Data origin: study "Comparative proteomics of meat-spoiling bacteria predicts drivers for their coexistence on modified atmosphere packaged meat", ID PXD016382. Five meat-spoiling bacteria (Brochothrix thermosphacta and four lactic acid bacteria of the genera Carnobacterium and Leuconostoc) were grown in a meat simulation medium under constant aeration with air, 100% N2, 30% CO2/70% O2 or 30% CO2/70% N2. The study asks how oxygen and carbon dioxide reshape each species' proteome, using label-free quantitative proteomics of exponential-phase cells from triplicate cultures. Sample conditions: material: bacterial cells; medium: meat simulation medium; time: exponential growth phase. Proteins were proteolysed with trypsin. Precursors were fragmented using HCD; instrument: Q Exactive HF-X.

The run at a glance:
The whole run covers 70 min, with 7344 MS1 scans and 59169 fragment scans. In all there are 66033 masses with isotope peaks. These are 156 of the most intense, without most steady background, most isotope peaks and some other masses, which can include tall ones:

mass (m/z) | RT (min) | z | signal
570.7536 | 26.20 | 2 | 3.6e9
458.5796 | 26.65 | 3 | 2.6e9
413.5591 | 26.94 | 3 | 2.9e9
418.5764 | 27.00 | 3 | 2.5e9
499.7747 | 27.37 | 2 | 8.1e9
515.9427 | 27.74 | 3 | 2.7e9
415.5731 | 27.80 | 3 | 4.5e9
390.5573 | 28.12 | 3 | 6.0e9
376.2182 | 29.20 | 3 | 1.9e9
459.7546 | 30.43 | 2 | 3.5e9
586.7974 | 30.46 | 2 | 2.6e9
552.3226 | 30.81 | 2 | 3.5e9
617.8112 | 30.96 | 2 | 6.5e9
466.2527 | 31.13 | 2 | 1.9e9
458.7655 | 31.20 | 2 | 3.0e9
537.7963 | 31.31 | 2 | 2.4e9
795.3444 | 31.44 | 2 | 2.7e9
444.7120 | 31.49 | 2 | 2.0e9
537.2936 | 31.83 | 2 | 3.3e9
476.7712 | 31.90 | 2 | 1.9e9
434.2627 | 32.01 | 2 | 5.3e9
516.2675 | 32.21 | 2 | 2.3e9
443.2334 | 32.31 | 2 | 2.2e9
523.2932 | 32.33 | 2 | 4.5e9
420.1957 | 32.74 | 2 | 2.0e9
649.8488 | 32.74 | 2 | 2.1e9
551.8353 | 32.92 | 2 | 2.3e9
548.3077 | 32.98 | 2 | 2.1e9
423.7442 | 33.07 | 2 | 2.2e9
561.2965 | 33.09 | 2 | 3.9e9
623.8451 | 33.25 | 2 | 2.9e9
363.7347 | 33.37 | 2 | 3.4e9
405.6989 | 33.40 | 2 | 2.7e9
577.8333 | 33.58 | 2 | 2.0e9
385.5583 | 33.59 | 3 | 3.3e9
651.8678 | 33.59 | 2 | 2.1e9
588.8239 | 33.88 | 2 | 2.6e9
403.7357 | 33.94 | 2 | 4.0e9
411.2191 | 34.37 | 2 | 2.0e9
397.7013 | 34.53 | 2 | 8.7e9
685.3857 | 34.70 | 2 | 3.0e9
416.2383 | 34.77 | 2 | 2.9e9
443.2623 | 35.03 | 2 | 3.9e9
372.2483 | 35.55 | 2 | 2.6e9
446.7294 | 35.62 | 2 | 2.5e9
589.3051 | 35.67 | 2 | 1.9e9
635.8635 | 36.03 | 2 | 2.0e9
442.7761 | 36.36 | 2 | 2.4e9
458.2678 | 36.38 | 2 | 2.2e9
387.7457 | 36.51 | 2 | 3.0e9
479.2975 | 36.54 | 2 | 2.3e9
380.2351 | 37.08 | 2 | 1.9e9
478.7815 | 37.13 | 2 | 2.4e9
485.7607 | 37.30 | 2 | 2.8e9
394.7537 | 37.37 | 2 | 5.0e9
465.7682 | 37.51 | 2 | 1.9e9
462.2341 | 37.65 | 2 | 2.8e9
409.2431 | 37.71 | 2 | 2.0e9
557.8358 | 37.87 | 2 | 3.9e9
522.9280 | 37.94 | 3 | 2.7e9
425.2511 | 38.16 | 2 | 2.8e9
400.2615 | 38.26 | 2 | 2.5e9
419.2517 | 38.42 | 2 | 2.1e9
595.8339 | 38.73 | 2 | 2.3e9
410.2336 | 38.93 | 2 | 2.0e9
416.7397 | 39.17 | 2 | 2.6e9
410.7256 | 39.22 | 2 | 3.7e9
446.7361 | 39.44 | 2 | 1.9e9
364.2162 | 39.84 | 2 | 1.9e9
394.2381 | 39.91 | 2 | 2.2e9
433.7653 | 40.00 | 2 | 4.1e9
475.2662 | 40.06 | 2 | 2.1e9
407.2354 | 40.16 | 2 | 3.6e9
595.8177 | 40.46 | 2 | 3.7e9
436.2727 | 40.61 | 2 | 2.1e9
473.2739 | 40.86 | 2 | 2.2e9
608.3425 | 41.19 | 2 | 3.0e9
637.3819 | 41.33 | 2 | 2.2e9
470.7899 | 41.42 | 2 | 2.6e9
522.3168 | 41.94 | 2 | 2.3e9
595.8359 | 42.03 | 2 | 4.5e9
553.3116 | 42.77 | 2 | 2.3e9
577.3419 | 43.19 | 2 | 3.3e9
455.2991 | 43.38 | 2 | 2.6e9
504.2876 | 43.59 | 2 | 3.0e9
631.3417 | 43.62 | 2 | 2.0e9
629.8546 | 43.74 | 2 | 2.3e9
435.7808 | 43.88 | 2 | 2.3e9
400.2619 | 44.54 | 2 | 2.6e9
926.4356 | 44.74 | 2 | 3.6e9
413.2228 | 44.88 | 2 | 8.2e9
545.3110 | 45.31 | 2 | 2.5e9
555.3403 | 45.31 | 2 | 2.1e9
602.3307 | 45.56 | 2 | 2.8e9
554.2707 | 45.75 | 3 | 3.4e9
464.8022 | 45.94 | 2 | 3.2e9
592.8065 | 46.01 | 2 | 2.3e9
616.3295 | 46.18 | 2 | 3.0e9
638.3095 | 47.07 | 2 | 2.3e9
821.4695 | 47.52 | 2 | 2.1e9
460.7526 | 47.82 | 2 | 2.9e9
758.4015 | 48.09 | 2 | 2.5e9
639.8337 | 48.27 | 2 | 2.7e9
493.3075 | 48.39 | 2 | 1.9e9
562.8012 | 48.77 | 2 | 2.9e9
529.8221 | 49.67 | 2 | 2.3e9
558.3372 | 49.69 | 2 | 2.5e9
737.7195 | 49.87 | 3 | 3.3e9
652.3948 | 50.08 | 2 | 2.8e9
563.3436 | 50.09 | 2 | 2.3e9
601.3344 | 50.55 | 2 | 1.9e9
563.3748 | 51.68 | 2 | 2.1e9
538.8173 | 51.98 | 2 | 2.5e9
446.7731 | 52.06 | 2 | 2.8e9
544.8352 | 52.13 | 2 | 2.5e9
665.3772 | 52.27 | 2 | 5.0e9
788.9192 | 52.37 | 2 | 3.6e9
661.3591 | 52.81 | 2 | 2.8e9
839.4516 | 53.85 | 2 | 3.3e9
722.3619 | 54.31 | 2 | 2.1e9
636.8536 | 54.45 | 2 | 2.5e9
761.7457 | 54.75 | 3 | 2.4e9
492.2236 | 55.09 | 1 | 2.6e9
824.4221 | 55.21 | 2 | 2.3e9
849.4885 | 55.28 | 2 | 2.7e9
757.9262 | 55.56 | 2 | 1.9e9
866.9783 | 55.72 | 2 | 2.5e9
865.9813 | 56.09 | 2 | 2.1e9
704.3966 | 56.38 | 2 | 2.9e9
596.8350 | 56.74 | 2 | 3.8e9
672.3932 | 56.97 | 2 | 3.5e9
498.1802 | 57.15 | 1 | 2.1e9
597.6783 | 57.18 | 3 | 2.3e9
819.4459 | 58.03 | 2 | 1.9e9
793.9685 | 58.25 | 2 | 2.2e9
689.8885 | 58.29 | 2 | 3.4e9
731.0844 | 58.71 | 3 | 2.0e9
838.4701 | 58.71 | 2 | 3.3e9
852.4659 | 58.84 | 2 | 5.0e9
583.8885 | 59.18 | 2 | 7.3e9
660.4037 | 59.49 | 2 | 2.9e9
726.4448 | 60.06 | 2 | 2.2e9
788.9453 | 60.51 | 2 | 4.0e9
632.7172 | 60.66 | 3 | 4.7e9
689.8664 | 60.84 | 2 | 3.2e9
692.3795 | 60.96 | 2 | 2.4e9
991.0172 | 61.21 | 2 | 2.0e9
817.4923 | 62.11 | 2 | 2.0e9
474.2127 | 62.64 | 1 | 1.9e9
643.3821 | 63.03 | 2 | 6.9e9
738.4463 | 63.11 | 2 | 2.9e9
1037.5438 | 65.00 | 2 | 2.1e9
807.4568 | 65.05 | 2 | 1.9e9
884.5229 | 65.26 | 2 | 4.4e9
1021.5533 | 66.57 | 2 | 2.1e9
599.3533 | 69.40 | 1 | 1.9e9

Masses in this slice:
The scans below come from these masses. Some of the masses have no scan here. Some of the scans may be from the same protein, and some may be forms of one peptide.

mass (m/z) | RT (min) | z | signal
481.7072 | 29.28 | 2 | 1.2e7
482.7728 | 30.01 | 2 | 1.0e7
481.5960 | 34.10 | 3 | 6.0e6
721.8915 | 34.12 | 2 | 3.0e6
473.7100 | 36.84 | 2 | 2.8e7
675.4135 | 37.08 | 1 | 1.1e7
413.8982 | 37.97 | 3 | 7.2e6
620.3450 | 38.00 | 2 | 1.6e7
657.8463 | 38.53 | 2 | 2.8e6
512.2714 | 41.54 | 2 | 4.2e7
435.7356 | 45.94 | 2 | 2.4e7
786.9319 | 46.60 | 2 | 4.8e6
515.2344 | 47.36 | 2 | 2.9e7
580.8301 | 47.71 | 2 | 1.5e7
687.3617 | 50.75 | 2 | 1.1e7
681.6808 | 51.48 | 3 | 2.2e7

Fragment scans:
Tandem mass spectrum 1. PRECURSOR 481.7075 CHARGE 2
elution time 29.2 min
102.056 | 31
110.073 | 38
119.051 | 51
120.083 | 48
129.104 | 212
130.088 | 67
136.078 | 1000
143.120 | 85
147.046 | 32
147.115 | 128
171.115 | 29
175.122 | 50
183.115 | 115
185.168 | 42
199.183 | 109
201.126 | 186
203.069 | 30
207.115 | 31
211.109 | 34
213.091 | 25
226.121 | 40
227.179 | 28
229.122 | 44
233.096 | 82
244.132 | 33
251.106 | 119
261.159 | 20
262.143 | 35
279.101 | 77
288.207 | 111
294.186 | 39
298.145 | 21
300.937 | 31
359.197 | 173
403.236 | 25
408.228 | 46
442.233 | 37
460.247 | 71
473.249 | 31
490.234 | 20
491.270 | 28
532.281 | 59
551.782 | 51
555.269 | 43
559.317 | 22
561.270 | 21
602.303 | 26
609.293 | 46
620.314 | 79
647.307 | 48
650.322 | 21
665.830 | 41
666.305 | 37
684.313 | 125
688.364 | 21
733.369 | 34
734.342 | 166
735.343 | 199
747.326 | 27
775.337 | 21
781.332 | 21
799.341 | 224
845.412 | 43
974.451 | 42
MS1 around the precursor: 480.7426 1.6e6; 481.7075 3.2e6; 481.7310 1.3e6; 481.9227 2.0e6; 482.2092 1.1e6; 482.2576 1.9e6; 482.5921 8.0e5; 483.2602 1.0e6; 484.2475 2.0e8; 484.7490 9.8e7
Proposed peptide: YDEM[+15.9949]NFK 0.99
Protein: Metal-dependent carboxypeptidase (ypwA, A0A2X0QIF6)
Peak assignments: immonium Y at 136.078 | y6 at 799.341 | y1-H2O at 129.104 | y6-CH4SO at 735.343 | y1 at 147.115 | y5 at 684.313 | a2 at 251.106 | y5-CH4SO at 620.314 | b2 at 279.101 | y1-NH3 at 130.088 | immonium F at 120.083 | y3 at 408.228 | y4 at 555.269 | y2 at 294.186 | y5-H2O at 666.305 | immonium E at 102.056 | y4-CH4SO at 491.270 | y6-H2O at 781.332

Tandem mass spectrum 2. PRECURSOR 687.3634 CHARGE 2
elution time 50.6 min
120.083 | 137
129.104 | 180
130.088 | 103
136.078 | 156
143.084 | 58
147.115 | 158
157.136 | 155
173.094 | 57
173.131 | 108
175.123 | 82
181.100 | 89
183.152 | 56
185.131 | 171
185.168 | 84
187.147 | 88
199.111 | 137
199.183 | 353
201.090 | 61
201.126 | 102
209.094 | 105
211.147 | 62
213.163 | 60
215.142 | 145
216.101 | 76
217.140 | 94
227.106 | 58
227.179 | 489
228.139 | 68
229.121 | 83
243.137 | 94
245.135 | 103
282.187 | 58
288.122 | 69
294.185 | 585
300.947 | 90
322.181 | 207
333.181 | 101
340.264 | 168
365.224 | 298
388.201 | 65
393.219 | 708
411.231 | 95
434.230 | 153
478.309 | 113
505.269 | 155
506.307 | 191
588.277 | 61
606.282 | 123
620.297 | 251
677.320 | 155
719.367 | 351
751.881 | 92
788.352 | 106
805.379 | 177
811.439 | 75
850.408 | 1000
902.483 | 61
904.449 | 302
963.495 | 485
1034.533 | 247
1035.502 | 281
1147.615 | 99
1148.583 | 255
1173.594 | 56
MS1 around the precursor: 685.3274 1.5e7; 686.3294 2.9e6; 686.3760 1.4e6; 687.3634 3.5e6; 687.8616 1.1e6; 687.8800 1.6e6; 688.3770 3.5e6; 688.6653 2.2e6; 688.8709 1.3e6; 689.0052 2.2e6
Proposed peptide: EPLAIMVDATGEK 0.99
Protein: Metal-dependent carboxypeptidase (ypwA, A0A2X0QIF6)
Peak assignments: y8 at 850.408 | b4-H2O at 393.219 | y9 at 963.495 | y7 at 719.367 | y6 at 620.297 | y10 at 1034.533 | b3-H2O at 322.181 | b5-H2O at 506.307 | y1-H2O at 129.104 | int(LA) at 185.131 | y1 at 147.115 | int(LA-CO) at 157.136 | y5 at 505.269 | y4 at 434.230 | a2 at 199.111 | b2-H2O at 209.094 | int(IM) at 245.135 | y1-NH3 at 130.088 | y3 at 333.181 | y11 at 1147.615 | b4 at 411.231 | int(IM-CO) at 217.140 | int(DAT) at 288.122 | int(PL) at 211.147 | int(PLA) at 282.187 | b2 at 227.106 | int(AT) at 173.094 | int(PL-CO) at 183.152

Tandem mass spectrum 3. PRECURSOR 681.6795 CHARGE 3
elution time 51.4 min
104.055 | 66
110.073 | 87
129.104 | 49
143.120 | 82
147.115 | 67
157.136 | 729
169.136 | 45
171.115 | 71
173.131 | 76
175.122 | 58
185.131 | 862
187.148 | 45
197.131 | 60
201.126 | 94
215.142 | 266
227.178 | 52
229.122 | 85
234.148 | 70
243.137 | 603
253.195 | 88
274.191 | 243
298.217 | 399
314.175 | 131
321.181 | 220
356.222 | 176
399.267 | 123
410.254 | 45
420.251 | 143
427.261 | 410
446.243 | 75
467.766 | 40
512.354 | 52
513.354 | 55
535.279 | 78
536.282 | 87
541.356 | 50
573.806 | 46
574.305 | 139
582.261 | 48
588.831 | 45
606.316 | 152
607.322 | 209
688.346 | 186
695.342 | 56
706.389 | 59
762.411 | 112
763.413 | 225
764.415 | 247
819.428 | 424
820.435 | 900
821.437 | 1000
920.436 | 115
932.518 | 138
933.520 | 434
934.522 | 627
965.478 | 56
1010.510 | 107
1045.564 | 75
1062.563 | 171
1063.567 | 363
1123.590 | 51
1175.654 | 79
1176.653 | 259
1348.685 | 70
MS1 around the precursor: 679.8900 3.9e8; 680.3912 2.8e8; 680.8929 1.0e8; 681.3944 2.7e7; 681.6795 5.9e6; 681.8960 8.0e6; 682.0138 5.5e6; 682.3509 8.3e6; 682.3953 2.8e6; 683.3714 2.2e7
Proposed peptide: IDDTIHPFAITMNQGDVR 0.90
Protein: Metal-dependent carboxypeptidase (ypwA, A0A2X0QIF6)
Peak assignments: y2 at 274.191 | y6 at 688.346 | y5 at 574.305 | y8 at 920.436 | b9 at 1010.510 | a2 at 201.126 | immonium H at 110.073 | b2 at 229.122 | y4 at 446.243 | y12 at 1348.685 | immonium M at 104.055 | y1 at 175.122 | y17^2 at 965.478 | b6 at 695.342 | b10 at 1123.590

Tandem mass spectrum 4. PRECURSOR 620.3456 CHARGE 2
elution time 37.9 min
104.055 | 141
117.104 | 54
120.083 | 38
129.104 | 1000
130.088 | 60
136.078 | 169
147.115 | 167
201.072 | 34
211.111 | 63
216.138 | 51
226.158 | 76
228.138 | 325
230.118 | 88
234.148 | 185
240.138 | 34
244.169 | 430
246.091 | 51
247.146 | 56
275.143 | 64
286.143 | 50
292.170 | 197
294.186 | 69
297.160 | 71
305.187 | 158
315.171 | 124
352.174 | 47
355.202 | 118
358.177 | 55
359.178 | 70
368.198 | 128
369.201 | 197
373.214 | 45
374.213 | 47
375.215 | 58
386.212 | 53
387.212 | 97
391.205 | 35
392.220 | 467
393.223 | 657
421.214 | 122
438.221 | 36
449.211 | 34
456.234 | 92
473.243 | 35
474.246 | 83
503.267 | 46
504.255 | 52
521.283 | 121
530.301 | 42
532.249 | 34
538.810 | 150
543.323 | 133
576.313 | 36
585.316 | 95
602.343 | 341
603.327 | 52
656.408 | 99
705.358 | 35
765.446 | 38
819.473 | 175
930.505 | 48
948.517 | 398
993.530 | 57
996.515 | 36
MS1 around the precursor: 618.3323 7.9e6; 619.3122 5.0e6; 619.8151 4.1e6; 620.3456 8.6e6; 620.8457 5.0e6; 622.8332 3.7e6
Proposed peptide: YKEYLGIEPK 0.99
Protein: Metal-dependent carboxypeptidase (ypwA, A0A2X0QIF6)
Peak assignments: y1-H2O at 129.104 | a3 at 393.223 | y2 at 244.169 | y8 at 948.517 | b2 at 292.170 | y7 at 819.473 | immonium Y at 136.078 | y1 at 147.115 | y9^2 at 538.810 | y5 at 543.323 | b3 at 421.214 | y3-H2O at 355.202 | y6 at 656.408 | y2-H2O at 226.158 | b2-NH3 at 275.143 | y1-NH3 at 130.088 | y8-H2O at 930.505 | y3 at 373.214 | y9-NH3^2 at 530.301 | b8 at 996.515

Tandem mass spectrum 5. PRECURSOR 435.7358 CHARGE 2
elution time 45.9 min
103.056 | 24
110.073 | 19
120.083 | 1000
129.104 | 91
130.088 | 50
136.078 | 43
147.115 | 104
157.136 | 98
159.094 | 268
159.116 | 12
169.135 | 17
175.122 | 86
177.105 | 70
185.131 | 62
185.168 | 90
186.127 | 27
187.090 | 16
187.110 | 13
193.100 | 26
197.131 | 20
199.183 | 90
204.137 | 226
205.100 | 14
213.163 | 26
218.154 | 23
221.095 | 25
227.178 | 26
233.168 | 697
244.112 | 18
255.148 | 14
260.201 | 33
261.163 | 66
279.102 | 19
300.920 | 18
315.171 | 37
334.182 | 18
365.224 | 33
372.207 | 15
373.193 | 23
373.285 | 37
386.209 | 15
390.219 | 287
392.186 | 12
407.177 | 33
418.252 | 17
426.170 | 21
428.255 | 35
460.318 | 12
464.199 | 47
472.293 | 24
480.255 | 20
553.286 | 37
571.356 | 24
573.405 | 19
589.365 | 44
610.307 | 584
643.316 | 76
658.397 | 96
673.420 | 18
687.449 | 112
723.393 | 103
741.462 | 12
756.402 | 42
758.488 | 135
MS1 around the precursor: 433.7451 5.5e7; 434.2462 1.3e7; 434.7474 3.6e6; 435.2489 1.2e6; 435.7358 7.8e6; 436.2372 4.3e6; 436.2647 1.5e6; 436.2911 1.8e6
Proposed peptide: FIGYWGK 0.99
Protein: Metal-dependent carboxypeptidase (ypwA, A0A2X0QIF6)
Peak assignments: immonium F at 120.083 | a2 at 233.168 | y5 at 610.307 | y3 at 390.219 | immonium W at 159.094 | y2 at 204.137 | y1 at 147.115 | y6 at 723.393 | y1-H2O at 129.104 | b2 at 261.163 | y1-NH3 at 130.088 | int(GYWG) at 464.199 | immonium Y at 136.078 | y4 at 553.286 | int(GYW) at 407.177 | y2-H2O at 186.127 | int(GY-CO) at 193.100 | int(GY) at 221.095 | y3-NH3 at 373.193 | int(WG) at 244.112 | int(IGY) at 334.182 | y3-H2O at 372.207 | y2-NH3 at 187.110

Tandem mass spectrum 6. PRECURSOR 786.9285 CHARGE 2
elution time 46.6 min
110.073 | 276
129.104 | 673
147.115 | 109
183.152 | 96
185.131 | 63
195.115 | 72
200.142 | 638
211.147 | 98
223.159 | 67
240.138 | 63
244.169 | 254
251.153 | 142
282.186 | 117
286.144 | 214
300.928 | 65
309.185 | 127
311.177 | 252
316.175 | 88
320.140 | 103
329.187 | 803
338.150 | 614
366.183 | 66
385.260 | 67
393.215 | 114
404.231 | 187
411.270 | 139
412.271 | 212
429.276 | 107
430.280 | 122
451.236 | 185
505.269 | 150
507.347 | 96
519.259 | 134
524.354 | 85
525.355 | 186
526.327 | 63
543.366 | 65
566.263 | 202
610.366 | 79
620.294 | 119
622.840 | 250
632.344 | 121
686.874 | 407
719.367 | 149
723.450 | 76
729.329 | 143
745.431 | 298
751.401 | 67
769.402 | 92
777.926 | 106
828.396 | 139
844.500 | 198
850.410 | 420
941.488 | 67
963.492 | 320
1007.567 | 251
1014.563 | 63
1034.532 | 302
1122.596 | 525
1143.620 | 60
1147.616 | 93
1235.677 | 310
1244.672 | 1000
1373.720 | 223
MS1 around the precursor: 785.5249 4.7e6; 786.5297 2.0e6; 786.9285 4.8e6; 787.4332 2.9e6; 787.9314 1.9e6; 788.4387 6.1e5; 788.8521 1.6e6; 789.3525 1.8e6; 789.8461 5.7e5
Against scan 2, this peptide measures about 199.13 Da heavier. Shared peaks include that scan's y1, y5, y6, y7, y8, y9, y10 and y11. Moved by the same mass: that scan's b4 to 610.366 (b6 here).
Proposed peptide: AKEPLAIMVDATGEK 0.99
Protein: Metal-dependent carboxypeptidase (ypwA, A0A2X0QIF6)
Peak assignments: y12 at 1244.672 | b3 at 329.187 | y1-H2O at 129.104 | b2 at 200.142 | b11-NH3 at 1122.596 | y8 at 850.410 | y9 at 963.492 | y10 at 1034.532 | b3-H2O at 311.177 | y12^2 at 622.840 | y13 at 1373.720 | int(VDA) at 286.144 | y5 at 505.269 | y7 at 719.367 | y6 at 620.294 | int(PLA) at 282.186 | y1 at 147.115 | prec-H2O^2 at 777.926 | int(PL) at 211.147 | int(PL-CO) at 183.152 | y11 at 1147.616 | int(AIM) at 316.175 | b6 at 610.366 | b7 at 723.450 | int(LA) at 185.131
Probably co-isolated: AEHLDYVLIDTAGR (2+), giving b3 at 338.150 | y4 at 404.231 | b4 at 451.236 | y5 at 519.259 | b5 at 566.263 | y6 at 632.344 | b6 at 729.329 | y7 at 745.431 | b7 at 828.396 | y8 at 844.500 | b8 at 941.488 | y9 at 1007.567 | y11 at 1235.677

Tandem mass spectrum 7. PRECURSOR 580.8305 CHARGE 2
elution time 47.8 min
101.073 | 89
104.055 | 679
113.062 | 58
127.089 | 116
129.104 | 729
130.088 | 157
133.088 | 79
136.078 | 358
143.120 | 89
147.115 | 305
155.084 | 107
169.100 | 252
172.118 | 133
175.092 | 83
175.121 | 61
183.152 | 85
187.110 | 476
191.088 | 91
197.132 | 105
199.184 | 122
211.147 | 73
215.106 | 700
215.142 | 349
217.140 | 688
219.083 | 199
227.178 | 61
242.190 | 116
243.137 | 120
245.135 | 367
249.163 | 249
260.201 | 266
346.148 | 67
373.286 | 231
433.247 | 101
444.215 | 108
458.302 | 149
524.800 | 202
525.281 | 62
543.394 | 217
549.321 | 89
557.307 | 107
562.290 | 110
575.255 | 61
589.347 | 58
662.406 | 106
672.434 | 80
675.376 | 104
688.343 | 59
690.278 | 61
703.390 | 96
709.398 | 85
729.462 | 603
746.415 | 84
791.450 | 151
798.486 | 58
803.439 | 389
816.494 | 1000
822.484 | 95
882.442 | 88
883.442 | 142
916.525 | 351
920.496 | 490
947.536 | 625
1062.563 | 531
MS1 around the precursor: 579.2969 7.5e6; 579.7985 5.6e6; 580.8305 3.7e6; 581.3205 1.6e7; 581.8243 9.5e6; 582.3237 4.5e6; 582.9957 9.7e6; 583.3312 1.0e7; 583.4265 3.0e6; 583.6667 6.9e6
Proposed peptide: MLLGAIEAGGTK 0.99
Protein: fructokinase (CNY62_00330, A0A1D2LYI5)
Peak assignments: y1-H2O at 129.104 | a2 at 217.140 | immonium M at 104.055 | y9 at 803.439 | b2 at 245.135 | y10 at 916.525 | y1 at 147.115 | y1-NH3 at 130.088 | y6 at 562.290 | y7 at 675.376 | y5 at 433.247 | y8 at 746.415
Probably co-isolated: VDMSGEGIILK (2+), giving b2 at 215.106 | y2 at 260.201 | b3 at 346.148 | y3 at 373.286 | y5 at 543.394 | y6 at 672.434 | y7 at 729.462 | y8 at 816.494 | y9 at 947.536 | y10 at 1062.563

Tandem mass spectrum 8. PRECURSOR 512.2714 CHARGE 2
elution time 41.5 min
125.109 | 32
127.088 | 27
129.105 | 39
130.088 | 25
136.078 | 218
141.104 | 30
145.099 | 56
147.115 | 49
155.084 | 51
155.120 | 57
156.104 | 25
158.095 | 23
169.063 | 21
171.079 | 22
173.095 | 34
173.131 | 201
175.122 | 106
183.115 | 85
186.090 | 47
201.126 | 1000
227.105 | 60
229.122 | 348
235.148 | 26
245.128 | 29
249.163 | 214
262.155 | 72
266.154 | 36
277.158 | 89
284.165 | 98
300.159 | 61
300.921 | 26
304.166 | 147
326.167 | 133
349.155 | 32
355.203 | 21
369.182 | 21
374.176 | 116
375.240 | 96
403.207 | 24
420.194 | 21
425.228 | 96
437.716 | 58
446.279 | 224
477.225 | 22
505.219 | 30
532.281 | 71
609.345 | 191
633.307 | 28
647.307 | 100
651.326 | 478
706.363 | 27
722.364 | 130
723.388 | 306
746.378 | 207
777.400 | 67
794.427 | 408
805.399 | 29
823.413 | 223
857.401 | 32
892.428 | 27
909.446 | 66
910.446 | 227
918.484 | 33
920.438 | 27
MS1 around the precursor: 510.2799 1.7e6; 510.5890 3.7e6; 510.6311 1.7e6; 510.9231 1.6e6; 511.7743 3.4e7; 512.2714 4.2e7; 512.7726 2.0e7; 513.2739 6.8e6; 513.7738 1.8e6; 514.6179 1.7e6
Proposed peptide: LSTAPEFMK 0.99
Protein: Metal-dependent carboxypeptidase (ypwA, A0A2X0QIF6)
Peak assignments: b2 at 201.126 | y5 at 651.326 | y8 at 910.446 | y7 at 823.413 | b7 at 746.378 | a2 at 173.131 | y5^2 at 326.167 | y6 at 722.364 | int(PEF) at 374.176 | b3-H2O at 284.165 | y3 at 425.228 | b2-H2O at 183.115 | int(PE) at 227.105 | int(TA-CO) at 145.099 | int(TA-H2O) at 155.084 | y1 at 147.115 | y1-H2O at 129.105 | int(TA) at 173.095 | int(PEFM) at 505.219 | y7-H2O at 805.399 | y8-H2O at 892.428 | y1-NH3 at 130.088 | y7-H2O^2 at 403.207 | b4-H2O at 355.203
Probably co-isolated: DLANYAISR (2+), giving y1 at 175.122 | b2 at 229.122 | y2 at 262.155 | b3 at 300.159 | y3 at 375.240 | y4 at 446.279 | y5 at 609.345 | y6 at 723.388 | y7 at 794.427

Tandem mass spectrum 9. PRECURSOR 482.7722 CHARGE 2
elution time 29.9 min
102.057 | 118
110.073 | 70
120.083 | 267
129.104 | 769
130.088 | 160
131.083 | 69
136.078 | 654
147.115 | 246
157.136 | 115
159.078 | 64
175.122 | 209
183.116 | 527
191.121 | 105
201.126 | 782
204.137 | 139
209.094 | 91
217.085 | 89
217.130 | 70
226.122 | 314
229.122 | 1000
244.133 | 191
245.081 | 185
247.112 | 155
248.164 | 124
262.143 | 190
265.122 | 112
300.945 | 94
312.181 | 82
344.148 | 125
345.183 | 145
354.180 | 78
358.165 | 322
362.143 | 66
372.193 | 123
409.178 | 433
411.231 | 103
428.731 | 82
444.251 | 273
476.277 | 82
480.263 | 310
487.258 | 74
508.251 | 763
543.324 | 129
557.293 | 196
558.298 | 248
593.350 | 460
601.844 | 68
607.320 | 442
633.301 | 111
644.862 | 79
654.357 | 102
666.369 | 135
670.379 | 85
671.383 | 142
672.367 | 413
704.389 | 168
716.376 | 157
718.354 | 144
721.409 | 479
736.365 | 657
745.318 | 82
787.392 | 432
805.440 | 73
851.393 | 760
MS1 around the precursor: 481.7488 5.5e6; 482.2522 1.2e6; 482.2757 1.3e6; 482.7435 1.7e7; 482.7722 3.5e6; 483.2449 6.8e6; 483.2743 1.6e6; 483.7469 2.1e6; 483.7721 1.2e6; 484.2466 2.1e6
Proposed peptide: DKQIAFSR 0.70
Protein: Metal-dependent carboxypeptidase (ypwA, A0A2X0QIF6), if the peptide is right
Peak assignments: y6 at 721.409 | y5 at 593.350 | b2-H2O at 226.122 | y4 at 480.263 | immonium F at 120.083 | y1 at 175.122 | b2 at 244.133 | y6-NH3 at 704.389 | b3 at 372.193 | b3-H2O at 354.180
Probably co-isolated: LDEVVM[+15.9949]DK (2+), giving y1 at 147.115 | b2 at 229.122 | y2 at 262.143 | b3 at 358.165 | y3 at 409.178 | y4 at 508.251 | y5 at 607.320 | y6 at 736.365 | y7 at 851.393

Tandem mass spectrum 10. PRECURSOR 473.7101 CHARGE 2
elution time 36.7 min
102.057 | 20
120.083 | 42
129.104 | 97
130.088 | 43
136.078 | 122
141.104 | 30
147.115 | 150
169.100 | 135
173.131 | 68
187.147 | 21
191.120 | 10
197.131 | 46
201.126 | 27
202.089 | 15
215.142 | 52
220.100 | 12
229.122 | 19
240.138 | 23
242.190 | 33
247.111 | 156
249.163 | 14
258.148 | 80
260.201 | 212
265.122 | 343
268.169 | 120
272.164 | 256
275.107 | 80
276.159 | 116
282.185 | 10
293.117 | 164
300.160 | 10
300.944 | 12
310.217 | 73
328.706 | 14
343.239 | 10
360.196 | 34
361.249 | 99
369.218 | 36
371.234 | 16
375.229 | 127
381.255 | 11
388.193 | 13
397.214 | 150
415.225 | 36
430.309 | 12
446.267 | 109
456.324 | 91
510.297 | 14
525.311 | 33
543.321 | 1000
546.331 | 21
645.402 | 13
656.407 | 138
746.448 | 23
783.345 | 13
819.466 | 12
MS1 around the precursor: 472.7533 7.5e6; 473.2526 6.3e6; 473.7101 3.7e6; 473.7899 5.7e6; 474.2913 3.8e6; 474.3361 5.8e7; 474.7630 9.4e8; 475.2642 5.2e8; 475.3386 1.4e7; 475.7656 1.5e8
Proposed peptide: YDEMNFK 0.90
Protein: Metal-dependent carboxypeptidase (ypwA, A0A2X0QIF6)
Peak assignments: y1 at 147.115 | immonium Y at 136.078 | y1-NH3 at 130.088 | immonium F at 120.083 | y6 at 783.345

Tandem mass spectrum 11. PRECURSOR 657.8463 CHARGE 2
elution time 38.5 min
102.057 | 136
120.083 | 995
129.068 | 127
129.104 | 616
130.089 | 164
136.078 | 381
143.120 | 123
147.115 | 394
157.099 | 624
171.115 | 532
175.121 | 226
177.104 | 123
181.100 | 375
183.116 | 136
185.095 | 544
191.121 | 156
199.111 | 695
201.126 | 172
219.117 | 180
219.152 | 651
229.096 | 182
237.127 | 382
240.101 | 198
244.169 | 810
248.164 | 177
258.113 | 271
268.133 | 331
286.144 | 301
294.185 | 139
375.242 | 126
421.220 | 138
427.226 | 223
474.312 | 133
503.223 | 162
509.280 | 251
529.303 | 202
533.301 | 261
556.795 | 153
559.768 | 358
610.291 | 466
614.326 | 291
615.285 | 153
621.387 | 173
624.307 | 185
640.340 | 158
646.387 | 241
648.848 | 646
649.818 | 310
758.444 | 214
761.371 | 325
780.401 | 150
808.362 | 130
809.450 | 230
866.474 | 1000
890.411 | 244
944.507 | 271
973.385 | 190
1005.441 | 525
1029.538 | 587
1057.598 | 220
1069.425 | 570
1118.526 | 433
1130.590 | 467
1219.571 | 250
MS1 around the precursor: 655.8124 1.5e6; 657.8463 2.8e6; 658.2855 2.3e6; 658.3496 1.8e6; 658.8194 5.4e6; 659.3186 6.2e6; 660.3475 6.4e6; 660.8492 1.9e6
Proposed peptide: SPTYGYITSTPK 0.90
Protein: fructokinase (CNY62_00330, A0A1D2LYI5)
Peak assignments: y8 at 866.474 | y2 at 244.169 | a2 at 157.099 | y1-H2O at 129.104 | y9 at 1029.538 | b2 at 185.095 | y10 at 1130.590 | y1 at 147.115 | immonium Y at 136.078 | b3-H2O at 268.133 | b3 at 286.144 | y11^2 at 614.326 | y5 at 533.301 | y6 at 646.387 | y7 at 809.450 | y1-NH3 at 130.089 | y10-H2O^2 at 556.795

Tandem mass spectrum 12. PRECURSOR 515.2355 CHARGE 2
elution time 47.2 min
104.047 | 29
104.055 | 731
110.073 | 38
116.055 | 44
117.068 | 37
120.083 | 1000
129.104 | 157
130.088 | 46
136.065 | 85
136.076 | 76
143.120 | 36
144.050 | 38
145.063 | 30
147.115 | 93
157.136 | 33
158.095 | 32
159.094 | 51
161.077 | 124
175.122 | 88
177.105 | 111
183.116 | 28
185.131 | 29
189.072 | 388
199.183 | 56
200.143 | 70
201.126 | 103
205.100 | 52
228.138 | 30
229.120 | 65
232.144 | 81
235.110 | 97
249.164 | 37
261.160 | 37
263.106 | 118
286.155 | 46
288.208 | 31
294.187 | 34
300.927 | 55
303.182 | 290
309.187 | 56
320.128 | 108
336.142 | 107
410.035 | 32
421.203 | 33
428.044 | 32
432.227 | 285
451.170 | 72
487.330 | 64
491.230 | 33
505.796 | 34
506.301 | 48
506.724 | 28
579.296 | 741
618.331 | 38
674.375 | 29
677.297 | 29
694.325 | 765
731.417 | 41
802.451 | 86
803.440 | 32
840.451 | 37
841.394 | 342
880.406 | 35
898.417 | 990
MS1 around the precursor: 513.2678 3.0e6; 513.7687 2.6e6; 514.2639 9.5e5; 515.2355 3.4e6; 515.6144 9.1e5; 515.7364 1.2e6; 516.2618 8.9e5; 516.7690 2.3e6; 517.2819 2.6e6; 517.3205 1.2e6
Proposed peptide: MGFDFEAGR 0.99
Protein: Metal-dependent carboxypeptidase (ypwA, A0A2X0QIF6)
Peak assignments: immonium F at 120.083 | y8 at 898.417 | y6 at 694.325 | y5 at 579.296 | immonium M at 104.055 | b2 at 189.072 | y7 at 841.394 | y3 at 303.182 | y4 at 432.227 | a2 at 161.077 | int(FD) at 263.106 | int(GF-CO) at 177.105 | int(GFD) at 320.128 | b3 at 336.142 | int(FD-CO) at 235.110 | y1 at 175.122 | y2 at 232.144 | b4 at 451.170 | int(GF) at 205.100 | y3-NH3 at 286.155 | y8-H2O at 880.406 | y7^2 at 421.203 | y1-NH3 at 158.095 | y6-NH3 at 677.297 | prec-NH3^2 at 506.724

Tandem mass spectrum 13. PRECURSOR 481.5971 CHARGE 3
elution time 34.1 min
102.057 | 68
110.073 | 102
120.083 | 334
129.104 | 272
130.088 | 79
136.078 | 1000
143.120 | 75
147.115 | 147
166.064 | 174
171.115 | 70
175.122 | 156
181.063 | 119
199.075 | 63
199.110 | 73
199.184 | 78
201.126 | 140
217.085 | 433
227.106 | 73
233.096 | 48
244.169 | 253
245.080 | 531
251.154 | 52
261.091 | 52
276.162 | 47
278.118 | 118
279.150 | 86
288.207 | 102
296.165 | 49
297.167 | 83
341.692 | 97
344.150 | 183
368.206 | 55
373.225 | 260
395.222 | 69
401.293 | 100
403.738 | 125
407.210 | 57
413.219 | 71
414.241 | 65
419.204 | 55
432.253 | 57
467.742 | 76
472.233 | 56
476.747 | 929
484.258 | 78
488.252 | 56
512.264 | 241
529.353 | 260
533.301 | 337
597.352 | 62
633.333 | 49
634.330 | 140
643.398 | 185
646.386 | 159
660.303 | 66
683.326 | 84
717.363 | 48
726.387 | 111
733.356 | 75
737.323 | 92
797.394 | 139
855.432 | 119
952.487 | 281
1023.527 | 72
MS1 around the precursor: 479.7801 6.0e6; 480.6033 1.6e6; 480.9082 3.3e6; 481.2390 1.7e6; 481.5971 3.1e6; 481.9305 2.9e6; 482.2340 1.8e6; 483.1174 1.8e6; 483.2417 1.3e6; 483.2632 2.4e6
Relative to scan 11, this peptide measures about 128.09 Da heavier. The peaks in common include scan 11's y1, y2, y5 and y6. Moved by the same mass: that scan's b3 to 414.241 (b4 here).
Proposed peptide: KSPTYGYITSTPK 0.99
Protein: fructokinase (CNY62_00330, A0A1D2LYI5)
Peak assignments: immonium Y at 136.078 | y5 at 533.301 | y1-H2O at 129.104 | y2 at 244.169 | y6 at 646.386 | y1 at 147.115 | b6 at 634.330 | b7 at 797.394 | y1-NH3 at 130.088 | b2-NH3 at 199.110 | b4 at 414.241 | y4 at 432.253 | b3-NH3 at 296.165

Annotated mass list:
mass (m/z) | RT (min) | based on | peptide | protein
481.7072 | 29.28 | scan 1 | YDEM[+15.9949]NFK | ypwA
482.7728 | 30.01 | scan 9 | DKQIAFSR (uncertain) | ypwA, if the peptide is right
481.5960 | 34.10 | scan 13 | KSPTYGYITSTPK | fructokinase (A0A1D2LYI5)
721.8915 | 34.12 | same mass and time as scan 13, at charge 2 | KSPTYGYITSTPK | fructokinase (A0A1D2LYI5)
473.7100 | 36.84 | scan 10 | YDEMNFK | ypwA
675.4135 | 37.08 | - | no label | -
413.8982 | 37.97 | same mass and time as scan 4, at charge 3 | YKEYLGIEPK | ypwA
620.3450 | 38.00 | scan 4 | YKEYLGIEPK | ypwA
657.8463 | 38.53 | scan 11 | SPTYGYITSTPK | fructokinase (A0A1D2LYI5)
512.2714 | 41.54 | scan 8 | LSTAPEFMK | ypwA
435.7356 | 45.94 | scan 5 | FIGYWGK | ypwA
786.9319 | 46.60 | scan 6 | AKEPLAIMVDATGEK | ypwA
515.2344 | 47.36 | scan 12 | MGFDFEAGR | ypwA
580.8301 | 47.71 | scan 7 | MLLGAIEAGGTK | fructokinase (A0A1D2LYI5)
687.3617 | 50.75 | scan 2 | EPLAIMVDATGEK | ypwA
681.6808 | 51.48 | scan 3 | IDDTIHPFAITMNQGDVR | ypwA

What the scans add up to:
- Scans 1, 2, 3, 4, 5, 6, 8, 10 and 12: 8 peptides of Metal-dependent carboxypeptidase (ypwA, A0A2X0QIF6). These scans cover residues 58-66, 144-150, 221-247, 252-258, 389-398 and 467-481 of its 502 residues. Scan 9 may belong here too.
- Scans 7, 11 and 13: 3 peptides of fructokinase (CNY62_00330, A0A1D2LYI5). These scans cover residues 1-12 and 67-79 of its 286 residues.